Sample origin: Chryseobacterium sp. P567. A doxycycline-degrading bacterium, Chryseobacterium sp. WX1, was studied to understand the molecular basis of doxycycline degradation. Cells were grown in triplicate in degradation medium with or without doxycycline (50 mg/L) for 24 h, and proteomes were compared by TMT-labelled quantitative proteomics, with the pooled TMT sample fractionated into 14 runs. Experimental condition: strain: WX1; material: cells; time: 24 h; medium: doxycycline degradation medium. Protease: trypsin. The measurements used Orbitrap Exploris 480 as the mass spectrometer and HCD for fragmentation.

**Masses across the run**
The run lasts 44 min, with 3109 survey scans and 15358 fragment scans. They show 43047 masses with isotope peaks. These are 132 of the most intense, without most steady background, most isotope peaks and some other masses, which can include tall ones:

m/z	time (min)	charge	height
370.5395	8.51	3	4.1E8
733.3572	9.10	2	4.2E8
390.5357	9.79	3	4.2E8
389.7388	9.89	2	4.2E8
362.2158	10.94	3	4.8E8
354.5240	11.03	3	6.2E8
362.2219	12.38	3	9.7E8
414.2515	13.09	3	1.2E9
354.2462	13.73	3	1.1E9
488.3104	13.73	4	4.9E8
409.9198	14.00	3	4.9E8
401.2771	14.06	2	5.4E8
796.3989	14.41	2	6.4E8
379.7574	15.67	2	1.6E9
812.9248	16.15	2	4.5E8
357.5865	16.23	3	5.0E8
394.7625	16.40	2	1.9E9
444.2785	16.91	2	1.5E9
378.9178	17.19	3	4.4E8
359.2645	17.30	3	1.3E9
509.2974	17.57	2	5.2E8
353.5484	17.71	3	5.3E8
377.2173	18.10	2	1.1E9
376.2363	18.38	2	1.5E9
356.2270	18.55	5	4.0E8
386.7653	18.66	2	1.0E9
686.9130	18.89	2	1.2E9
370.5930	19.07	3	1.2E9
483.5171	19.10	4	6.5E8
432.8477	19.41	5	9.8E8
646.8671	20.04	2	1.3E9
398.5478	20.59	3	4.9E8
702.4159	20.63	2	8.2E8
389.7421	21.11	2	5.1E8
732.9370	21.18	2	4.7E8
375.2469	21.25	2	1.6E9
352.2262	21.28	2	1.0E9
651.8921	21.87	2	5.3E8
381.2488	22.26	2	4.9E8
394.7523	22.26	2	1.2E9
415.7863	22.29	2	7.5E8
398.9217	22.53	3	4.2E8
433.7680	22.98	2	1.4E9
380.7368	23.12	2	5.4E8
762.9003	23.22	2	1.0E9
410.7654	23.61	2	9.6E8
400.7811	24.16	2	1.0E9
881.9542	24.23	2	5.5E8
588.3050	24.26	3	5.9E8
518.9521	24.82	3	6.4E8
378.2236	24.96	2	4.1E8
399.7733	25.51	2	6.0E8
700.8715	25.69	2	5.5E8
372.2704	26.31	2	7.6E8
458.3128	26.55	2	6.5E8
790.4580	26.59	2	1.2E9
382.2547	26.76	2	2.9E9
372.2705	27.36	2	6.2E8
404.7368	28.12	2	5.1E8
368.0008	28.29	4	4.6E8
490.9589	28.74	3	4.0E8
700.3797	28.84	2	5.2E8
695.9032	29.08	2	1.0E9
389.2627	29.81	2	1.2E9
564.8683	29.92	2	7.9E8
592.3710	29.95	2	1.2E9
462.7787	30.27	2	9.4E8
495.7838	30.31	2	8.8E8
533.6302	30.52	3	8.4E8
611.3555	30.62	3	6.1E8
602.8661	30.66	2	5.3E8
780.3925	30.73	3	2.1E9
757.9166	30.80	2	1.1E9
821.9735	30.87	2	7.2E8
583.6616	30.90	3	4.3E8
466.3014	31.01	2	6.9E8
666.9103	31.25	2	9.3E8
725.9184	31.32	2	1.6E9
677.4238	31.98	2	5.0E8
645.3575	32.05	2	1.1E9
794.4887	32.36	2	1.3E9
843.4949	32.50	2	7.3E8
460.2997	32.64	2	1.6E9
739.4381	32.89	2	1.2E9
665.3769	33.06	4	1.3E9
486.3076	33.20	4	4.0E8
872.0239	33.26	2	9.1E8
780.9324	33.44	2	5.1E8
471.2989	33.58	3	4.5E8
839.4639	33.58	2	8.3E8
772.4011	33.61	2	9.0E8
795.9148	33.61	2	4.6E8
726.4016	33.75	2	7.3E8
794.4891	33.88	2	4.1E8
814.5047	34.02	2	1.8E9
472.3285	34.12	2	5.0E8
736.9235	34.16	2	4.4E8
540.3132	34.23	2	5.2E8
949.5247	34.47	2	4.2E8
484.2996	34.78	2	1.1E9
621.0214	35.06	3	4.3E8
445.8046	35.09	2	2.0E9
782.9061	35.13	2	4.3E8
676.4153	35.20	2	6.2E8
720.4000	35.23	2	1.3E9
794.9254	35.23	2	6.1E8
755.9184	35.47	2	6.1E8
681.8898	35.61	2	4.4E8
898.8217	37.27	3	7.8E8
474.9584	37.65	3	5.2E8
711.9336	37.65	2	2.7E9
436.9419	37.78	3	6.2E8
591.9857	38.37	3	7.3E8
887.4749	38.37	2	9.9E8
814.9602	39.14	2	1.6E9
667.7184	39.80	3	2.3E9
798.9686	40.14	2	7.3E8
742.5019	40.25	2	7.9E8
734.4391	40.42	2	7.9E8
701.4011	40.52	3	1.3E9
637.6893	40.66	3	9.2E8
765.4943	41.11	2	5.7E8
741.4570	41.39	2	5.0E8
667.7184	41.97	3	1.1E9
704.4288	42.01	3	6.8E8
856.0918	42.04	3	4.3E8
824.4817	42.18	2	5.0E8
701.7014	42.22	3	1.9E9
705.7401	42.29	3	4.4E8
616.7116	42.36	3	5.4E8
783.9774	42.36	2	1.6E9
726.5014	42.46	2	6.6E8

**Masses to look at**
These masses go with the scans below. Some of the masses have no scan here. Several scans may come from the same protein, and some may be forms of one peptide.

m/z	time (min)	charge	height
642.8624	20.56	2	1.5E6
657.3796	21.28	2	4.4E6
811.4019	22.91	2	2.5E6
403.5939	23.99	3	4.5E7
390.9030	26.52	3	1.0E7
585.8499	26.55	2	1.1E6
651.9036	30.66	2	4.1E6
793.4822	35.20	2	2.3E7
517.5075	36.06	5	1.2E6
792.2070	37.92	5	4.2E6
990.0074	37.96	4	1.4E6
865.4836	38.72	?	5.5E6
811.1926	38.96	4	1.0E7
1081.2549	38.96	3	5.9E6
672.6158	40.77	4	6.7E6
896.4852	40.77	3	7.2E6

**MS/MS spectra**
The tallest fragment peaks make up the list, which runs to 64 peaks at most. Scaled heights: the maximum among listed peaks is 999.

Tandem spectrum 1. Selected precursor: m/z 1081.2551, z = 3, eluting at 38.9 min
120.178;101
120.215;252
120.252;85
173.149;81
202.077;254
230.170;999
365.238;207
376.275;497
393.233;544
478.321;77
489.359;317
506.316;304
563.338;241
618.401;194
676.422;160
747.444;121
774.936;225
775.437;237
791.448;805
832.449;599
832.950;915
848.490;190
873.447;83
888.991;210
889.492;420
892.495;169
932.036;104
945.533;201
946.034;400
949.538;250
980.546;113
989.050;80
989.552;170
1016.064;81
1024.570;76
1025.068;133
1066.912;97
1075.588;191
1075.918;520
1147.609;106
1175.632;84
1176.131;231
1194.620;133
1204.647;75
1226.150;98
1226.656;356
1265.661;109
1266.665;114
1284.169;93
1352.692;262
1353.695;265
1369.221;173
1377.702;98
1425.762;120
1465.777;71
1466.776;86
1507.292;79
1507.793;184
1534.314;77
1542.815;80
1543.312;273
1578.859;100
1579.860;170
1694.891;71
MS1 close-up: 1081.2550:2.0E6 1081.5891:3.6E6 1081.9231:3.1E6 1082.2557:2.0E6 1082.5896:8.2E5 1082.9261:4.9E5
Candidate: (tmt)-YLGIDTPSK(tmt)DDLISANMTTEELK(tmt)
Confidence: 99%
Source protein: Amidophosphoribosyltransferase (purF, A0A411DMR0, Chryseobacterium indologenes)
Ions assigned:
cleaved tag	230.170
a1	365.238
y1	376.275
b1	393.233
a2	478.321
y2	489.359
b2	506.316
b3	563.338
y3	618.401
b4	676.422
y4	747.444
b10^2+	774.936
b10^2+ isotope	775.437
b5	791.448
b11^2+	832.449
b11^2+ isotope	832.950
y5	848.490
b12^2+	888.991
b12^2+ isotope	889.492
b6	892.495
b13^2+	945.533
b13^2+ isotope	946.034
y6	949.538
b14^2+	989.050
b7	989.552
b15-NH3^2+	1016.064
b15^2+	1024.570
b15^2+ isotope	1025.068
y17^2+	1175.632
y17^2+ isotope	1176.131
y8	1194.620
y18^2+	1226.150
y9	1265.661
y9 isotope	1266.665
y10	1352.692
y10 isotope	1353.695
y11	1465.777
y11 isotope	1466.776
y12	1578.859
y12 isotope	1579.860

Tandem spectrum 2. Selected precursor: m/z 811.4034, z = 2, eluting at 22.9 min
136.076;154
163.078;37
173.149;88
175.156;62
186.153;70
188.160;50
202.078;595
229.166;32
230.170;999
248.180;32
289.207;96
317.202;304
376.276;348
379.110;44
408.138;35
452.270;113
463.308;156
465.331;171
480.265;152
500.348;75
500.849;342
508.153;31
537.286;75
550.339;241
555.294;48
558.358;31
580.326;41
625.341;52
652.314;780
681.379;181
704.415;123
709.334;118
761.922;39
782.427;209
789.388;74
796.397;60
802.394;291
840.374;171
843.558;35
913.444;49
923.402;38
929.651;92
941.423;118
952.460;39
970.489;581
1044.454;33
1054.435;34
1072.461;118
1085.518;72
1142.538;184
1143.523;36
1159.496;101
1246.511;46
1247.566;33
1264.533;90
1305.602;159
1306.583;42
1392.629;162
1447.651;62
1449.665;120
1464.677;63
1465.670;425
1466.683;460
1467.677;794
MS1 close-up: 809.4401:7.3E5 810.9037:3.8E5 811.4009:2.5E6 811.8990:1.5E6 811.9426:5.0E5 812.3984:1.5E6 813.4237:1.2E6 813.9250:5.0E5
Candidate: (tmt)-SYGDGMTMSSK(tmt)
Confidence: 99%
Source protein: Tryptophanase (EG352_14245, A0A3G5YXF0, Chryseobacterium indologenes)
Ions assigned:
imm. Y	136.076
cleaved tag	230.170
a1	289.207
b1	317.202
y1	376.276
a2	452.270
y2	463.308
b2	480.265
b3	537.286
y3	550.339
b4	652.314
y4	681.379
b5	709.334
y5	782.427
prec-H2O^2+	802.394
b6	840.374
b7	941.423
y7	970.489
b8	1072.461
y8	1085.518
y9	1142.538
b9	1159.496
y10	1305.602

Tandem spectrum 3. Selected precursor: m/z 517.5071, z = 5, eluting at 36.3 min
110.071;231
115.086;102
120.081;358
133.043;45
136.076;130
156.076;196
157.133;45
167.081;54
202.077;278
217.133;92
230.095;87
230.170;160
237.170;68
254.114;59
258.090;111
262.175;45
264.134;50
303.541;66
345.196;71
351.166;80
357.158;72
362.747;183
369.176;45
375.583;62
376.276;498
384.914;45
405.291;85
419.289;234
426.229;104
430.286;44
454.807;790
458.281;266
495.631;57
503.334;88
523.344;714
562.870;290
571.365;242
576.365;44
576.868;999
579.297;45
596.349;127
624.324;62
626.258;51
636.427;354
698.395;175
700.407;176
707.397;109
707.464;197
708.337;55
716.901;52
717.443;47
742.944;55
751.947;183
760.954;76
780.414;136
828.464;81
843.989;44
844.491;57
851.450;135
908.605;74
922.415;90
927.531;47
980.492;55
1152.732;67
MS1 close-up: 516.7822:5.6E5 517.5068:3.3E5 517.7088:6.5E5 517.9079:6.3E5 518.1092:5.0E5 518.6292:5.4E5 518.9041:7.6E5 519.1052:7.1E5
Candidate: (tmt)-K(tmt)HLAPFPPSSPC(cam)VALFK(tmt)
Confidence: 99%
Source protein: BrxA/BrxB family bacilliredoxin (EG352_14525, A0A1Z3W628, Chryseobacterium indologenes)
Ions assigned:
imm. H	110.071
imm. F	120.081
imm. C(cam)	133.043
PC(cam)-CO internal	230.095
cleaved tag	230.170
PC(cam) internal	258.090
y2^2+	262.175
b4^3+	303.541
PC(cam)V internal	357.158
b2^2+	362.747
PPSS internal	369.176
y1	376.276
b6^3+	384.914
b3^2+	419.289
b4^2+	454.807
b5^2+	503.334
y2	523.344
b6^2+	576.868
PPSSPC(cam) internal	626.258
y3	636.427
y11-H2O^2+	707.397
y4	707.464
b9^2+	717.443
b10-H2O^2+	751.947
b10^2+	760.954
b4	908.605
b6	1152.732

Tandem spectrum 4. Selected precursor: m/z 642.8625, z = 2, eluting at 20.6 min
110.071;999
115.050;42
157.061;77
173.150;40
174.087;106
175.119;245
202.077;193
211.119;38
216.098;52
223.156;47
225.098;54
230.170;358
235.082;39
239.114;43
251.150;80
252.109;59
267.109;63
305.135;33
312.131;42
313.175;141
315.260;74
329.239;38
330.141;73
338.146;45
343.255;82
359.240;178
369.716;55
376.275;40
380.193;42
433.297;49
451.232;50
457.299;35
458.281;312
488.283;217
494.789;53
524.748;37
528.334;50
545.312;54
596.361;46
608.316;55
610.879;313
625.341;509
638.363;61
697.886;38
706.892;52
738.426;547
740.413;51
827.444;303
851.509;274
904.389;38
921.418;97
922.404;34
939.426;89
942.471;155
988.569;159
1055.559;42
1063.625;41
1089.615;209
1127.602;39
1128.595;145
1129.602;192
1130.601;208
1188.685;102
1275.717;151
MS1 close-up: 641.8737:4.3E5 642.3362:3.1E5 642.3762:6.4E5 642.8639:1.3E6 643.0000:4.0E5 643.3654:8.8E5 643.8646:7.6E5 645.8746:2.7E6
Candidate: (tmt)-IN(deam)SGSYGK(tmt)
Confidence: 80%
Source protein: 30S ribosomal protein THX (EU348_02050, A0A411DI24, Chryseobacterium indologenes), if the peptide is right
Ions assigned:
cleaved tag	230.170
a1	315.260
b1	343.255
y1	376.275
y2	433.297
b2	458.281
b3	545.312
y3	596.361
y5	740.413
y6	827.444
y7	942.471

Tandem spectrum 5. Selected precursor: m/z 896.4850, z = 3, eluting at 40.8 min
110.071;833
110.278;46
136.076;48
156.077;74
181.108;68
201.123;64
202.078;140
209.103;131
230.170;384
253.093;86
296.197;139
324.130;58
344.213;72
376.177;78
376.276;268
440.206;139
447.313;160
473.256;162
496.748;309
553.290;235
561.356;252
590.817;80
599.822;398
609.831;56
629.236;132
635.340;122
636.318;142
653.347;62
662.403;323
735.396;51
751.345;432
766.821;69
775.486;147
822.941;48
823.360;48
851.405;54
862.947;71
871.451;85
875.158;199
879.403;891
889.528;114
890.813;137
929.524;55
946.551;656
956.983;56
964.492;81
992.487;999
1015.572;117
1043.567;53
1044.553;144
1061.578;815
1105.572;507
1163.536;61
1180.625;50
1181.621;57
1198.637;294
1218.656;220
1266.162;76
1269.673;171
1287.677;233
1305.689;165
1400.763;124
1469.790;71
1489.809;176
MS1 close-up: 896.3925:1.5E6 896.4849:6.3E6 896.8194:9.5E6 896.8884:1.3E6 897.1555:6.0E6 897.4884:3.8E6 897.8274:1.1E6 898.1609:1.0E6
Candidate: (tmt)-NEYDQIILSIAHN(deam)GNLTNAK(tmt)
Confidence: 99%
Source protein: Amidophosphoribosyltransferase (purF, A0A411DMR0, Chryseobacterium indologenes)
Ions assigned:
imm. H	110.071
imm. Y	136.076
AH-CO internal	181.108
LS internal	201.123
AH internal	209.103
cleaved tag	230.170
HN(deam) internal	253.093
AHN(deam) internal	324.130
b1	344.213
y1	376.276
y2	447.313
b2	473.256
y3	561.356
y9-H2O^2+	590.817
y9^2+	599.822
y10^2+	635.340
b3	636.318
y4	662.403
y12^2+	735.396
b4	751.345
y5	775.486
a5	851.405
b13^2+	871.451
b5	879.403
y6	889.528
prec-NH3^3+	890.813
y7-NH3	929.524
y7	946.551
b15^2+	956.983
a6	964.492
b6	992.487
y8-H2O	1043.567
y8-NH3	1044.553
y8	1061.578
b7	1105.572
y9-H2O	1180.625
y9-H2O isotope	1181.621
y9	1198.637
b8	1218.656
y10	1269.673
b9-H2O	1287.677
b9	1305.689
b10-H2O	1400.763
y12	1469.790
b11	1489.809

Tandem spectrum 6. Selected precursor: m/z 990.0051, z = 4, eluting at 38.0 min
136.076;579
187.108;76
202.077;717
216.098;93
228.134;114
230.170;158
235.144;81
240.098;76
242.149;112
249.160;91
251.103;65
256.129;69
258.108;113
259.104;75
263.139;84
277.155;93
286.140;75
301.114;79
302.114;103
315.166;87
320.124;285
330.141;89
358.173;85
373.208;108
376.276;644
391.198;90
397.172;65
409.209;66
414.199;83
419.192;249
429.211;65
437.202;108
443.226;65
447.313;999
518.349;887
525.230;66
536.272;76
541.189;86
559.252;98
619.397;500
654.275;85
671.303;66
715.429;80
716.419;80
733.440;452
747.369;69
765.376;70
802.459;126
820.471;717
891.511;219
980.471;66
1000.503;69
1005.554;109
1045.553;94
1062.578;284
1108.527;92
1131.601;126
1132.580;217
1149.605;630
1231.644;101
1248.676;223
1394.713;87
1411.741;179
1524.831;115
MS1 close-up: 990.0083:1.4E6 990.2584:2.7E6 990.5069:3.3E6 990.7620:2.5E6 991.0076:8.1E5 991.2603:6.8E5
Candidate: YSSVVSAAQSAGISNLQVQEQDGILYVSGNASNTAAK(tmt)
Confidence: 99%
Source protein: SH3 domain-containing protein (EU348_04815, A0A411DJK0, Chryseobacterium indologenes)
Ions assigned:
imm. Y	136.076
SV internal	187.108
QS internal	216.098
NL internal	228.134
cleaved tag	230.170
YV-CO internal	235.144
QE-H2O internal	240.098
LQ internal	242.149
LY-CO internal	249.160
b2	251.103
QE internal	258.108
SGN internal	259.104
YV internal	263.139
LY internal	277.155
DGI internal	286.140
QDG internal	301.114
ISN internal	315.166
b3-H2O	320.124
SGNA internal	330.141
SAAQ internal	358.173
SSVV internal	373.208
y1	376.276
a4	409.209
QDGI internal	414.199
b4-H2O	419.192
b4	437.202
SNLQ internal	443.226
y2	447.313
y3	518.349
b5	536.272
y4	619.397
y5-H2O	715.429
y5-NH3	716.419
y5	733.440
b8-H2O	747.369
b8	765.376
y6-H2O	802.459
y6	820.471
y7	891.511
b10	980.471
y8	1005.554
y9-NH3	1045.553
y9	1062.578
b12	1108.527
y10-H2O	1131.601
y10-NH3	1132.580
y10	1149.605
y11-NH3	1231.644
y11	1248.676
y12-NH3	1394.713
y12	1411.741
y13	1524.831

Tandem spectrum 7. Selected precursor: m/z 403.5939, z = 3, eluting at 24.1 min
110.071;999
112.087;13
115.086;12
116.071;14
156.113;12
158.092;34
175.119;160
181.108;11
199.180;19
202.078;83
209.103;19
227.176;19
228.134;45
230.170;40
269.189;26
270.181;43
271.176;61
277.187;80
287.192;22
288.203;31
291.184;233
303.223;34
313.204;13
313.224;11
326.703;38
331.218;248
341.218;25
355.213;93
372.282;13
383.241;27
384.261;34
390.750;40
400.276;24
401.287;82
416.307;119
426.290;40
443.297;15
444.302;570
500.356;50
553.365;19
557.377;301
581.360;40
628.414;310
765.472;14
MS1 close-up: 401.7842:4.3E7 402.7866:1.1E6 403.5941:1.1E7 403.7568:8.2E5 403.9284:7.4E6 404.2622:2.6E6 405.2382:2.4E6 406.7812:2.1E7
Candidate: (tmt)-TIHNLLIR
Confidence: 70%
Ions assigned:
imm. H	110.071
imm. R-NH3	112.087
y1-NH3	158.092
y1	175.119
LL-CO internal	199.180
LL internal	227.176
NL internal	228.134
cleaved tag	230.170
y2-NH3	271.176
y2	288.203
b3^2+	291.184
a1	303.223
b1	331.218
NLL internal	341.218
y6^2+	383.241
y3-NH3	384.261
y3	401.287
a2	416.307
b2-H2O	426.290
b2	444.302
a3	553.365
b3	581.360
y5	628.414
y6	765.472

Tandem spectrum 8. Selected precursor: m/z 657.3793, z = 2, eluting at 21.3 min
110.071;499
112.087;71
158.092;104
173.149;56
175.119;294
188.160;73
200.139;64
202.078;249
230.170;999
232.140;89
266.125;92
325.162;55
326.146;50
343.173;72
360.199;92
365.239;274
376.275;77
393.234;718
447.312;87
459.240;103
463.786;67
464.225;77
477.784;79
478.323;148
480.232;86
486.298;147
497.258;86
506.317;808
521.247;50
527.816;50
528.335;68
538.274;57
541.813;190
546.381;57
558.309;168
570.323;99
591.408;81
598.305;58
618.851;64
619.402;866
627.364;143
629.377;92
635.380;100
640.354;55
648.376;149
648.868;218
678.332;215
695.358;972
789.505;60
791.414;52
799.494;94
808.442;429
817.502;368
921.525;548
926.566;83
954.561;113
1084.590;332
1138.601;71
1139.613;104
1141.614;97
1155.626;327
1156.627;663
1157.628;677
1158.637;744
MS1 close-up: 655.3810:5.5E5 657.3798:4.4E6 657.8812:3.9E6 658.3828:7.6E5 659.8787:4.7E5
Candidate: (tmt)-YLLPTHQGR
Confidence: 99%
Source protein: Tryptophanase (EG352_14245, A0A3G5YXF0, Chryseobacterium indologenes)
Ions assigned:
imm. H	110.071
imm. R-NH3	112.087
y1-NH3	158.092
y1	175.119
cleaved tag	230.170
y2	232.140
HQ internal	266.125
y3-NH3	343.173
y3	360.199
a1	365.239
b1	393.234
PTHQ internal	464.225
b6^2+	477.784
a2	478.323
y4-NH3	480.232
y4	497.258
b2	506.317
PTHQG internal	521.247
b7^2+	541.813
b8^2+	570.323
a3	591.408
y5	598.305
b3	619.402
prec-H2O^2+	648.376
prec-NH3^2+	648.868
y6-NH3	678.332
y6	695.358
a5	789.505
y7-NH3	791.414
b5-H2O	799.494
y7	808.442
b5	817.502
y8	921.525
a6	926.566
b6	954.561

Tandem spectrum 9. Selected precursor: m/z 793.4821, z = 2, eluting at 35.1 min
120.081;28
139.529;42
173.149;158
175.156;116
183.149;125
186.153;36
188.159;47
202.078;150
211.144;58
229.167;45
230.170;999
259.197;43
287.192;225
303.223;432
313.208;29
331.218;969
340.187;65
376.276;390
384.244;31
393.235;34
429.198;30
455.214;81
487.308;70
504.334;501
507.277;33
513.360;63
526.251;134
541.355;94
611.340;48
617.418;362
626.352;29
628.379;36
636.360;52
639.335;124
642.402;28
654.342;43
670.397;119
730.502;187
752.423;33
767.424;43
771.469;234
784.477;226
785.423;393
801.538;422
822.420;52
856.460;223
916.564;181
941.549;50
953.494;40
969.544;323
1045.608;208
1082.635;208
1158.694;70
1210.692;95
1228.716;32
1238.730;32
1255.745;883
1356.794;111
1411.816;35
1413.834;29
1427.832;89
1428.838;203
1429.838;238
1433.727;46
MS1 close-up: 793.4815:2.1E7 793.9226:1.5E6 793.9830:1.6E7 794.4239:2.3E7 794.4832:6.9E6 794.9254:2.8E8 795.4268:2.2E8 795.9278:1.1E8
Candidate: (tmt)-TPIEDALIQK(tmt)
Confidence: 99%
Source protein: SnoaL-like domain-containing protein (EU348_09390, A0A411DM73, Chryseobacterium indologenes)
Ions assigned:
PI-CO internal	183.149
PI internal	211.144
cleaved tag	230.170
a1	303.223
b1	331.218
PIE internal	340.187
y1	376.276
IEDA internal	429.198
PIED internal	455.214
y2-NH3	487.308
y2	504.334
a3	513.360
PIEDA internal	526.251
b3	541.355
y3	617.418
y9^2+	628.379
PIEDAL internal	639.335
a4	642.402
b4	670.397
y4	730.502
prec-H2O^2+	784.477
b5	785.423
y5	801.538
b6	856.460
y6	916.564
a7	941.549
b7	969.544
y7	1045.608
b8	1082.635
y8	1158.694
b9	1210.692
y9-NH3	1238.730
y9	1255.745

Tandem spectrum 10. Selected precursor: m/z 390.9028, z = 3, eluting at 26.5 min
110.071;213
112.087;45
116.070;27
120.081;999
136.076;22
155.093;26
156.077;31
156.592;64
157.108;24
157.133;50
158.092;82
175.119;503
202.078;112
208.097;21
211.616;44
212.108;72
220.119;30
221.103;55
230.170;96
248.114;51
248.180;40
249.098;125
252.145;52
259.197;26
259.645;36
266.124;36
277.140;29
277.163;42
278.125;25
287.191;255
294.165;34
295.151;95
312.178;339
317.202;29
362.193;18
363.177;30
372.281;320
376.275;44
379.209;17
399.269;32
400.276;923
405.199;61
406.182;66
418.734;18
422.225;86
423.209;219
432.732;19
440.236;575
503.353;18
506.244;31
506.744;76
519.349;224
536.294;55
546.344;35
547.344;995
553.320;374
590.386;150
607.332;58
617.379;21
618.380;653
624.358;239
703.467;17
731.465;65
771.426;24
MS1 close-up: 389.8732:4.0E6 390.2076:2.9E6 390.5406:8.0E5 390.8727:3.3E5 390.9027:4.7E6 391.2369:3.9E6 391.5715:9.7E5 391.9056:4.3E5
Candidate: (tmt)-GLFALQHR
Confidence: 99%
Source protein: Amidophosphoribosyltransferase (purF, A0A411DMR0, Chryseobacterium indologenes)
Ions assigned:
imm. H	110.071
imm. R-NH3	112.087
imm. F	120.081
y2^2+	156.592
y1-H2O	157.108
y1-NH3	158.092
y1	175.119
y3-NH3^2+	212.108
cleaved tag	230.170
a1	259.197
QH internal	266.124
y4^2+	277.163
b1	287.191
y2-H2O	294.165
y2-NH3	295.151
y2	312.178
a2	372.281
LQH internal	379.209
b2	400.276
y3-H2O	422.225
y3-NH3	423.209
y3	440.236
a3	519.349
y4-NH3	536.294
b3	547.344
y4	553.320
a4	590.386
y5-NH3	607.332
b4	618.380
y5	624.358
a5	703.467
b5	731.465
y6	771.426

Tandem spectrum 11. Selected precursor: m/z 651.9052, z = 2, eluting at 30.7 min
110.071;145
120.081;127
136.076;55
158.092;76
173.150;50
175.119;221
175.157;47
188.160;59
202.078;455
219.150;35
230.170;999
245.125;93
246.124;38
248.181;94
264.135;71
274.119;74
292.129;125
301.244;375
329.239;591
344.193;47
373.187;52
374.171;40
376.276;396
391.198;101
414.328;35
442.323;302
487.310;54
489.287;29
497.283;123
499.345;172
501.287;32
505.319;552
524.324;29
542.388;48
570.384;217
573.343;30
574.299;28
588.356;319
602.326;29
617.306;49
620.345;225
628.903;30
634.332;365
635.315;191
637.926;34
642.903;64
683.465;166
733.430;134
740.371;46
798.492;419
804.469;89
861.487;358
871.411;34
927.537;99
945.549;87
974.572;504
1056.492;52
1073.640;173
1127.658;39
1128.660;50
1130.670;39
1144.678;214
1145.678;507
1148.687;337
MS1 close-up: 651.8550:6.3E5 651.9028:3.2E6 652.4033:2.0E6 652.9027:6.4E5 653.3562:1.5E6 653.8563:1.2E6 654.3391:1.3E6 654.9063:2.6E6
Candidate: (tmt)-VLGAIDEK(tmt)
Confidence: 99%
Source protein: Amidophosphoribosyltransferase (purF, A0A411DMR0, Chryseobacterium indologenes)
Ions assigned:
cleaved tag	230.170
a1	301.244
b1	329.239
y1	376.276
a2	414.328
b2	442.323
y2-H2O	487.310
b3	499.345
y2	505.319
a4	542.388
b4	570.384
y3	620.345
prec-H2O^2+	642.903
b5	683.465
y4	733.430
b6	798.492
y5	804.469
y6	861.487
b7	927.537
y7	974.572

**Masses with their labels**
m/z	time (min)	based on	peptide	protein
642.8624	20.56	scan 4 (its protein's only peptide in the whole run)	(tmt)-IN(deam)SGSYGK(tmt) (uncertain)	30S ribosomal protein THX (A0A411DI24), if the peptide is right (rests on one peptide)
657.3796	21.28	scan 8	(tmt)-YLLPTHQGR	Tryptophanase (A0A3G5YXF0)
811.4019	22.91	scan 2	(tmt)-SYGDGMTMSSK(tmt)	Tryptophanase (A0A3G5YXF0)
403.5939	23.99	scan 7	(tmt)-TIHNLLIR (uncertain)	-
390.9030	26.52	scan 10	(tmt)-GLFALQHR	purF
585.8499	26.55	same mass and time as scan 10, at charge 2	(tmt)-GLFALQHR	purF
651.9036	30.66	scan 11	(tmt)-VLGAIDEK(tmt)	purF
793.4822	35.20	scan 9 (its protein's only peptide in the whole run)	(tmt)-TPIEDALIQK(tmt)	SnoaL-like domain-containing protein (A0A411DM73) (rests on one peptide)
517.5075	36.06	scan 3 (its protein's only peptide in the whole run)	(tmt)-K(tmt)HLAPFPPSSPC(cam)VALFK(tmt)	BrxA/BrxB family bacilliredoxin (A0A1Z3W628) (rests on one peptide)
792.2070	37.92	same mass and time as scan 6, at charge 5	YSSVVSAAQSAGISNLQVQEQDGILYVSGNASNTAAK(tmt)	SH3 domain-containing protein (A0A411DJK0)
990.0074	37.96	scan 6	YSSVVSAAQSAGISNLQVQEQDGILYVSGNASNTAAK(tmt)	SH3 domain-containing protein (A0A411DJK0)
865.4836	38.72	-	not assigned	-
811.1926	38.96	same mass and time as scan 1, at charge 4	(tmt)-YLGIDTPSK(tmt)DDLISANMTTEELK(tmt)	purF
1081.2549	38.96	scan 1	(tmt)-YLGIDTPSK(tmt)DDLISANMTTEELK(tmt)	purF
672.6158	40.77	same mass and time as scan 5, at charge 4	(tmt)-NEYDQIILSIAHN(deam)GNLTNAK(tmt)	purF
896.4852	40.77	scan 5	(tmt)-NEYDQIILSIAHN(deam)GNLTNAK(tmt)	purF

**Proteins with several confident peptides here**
- Scans 1, 5, 10 and 11: 4 peptides of Amidophosphoribosyltransferase (purF, A0A411DMR0, Chryseobacterium indologenes). These scans cover residues 60-67, 133-152, 224-231 and 431-453 of its 499 residues.
- Scans 2 and 8: 2 peptides of Tryptophanase (EG352_14245, A0A3G5YXF0, Chryseobacterium indologenes). These scans cover residues 93-101 and 247-257 of its 458 residues.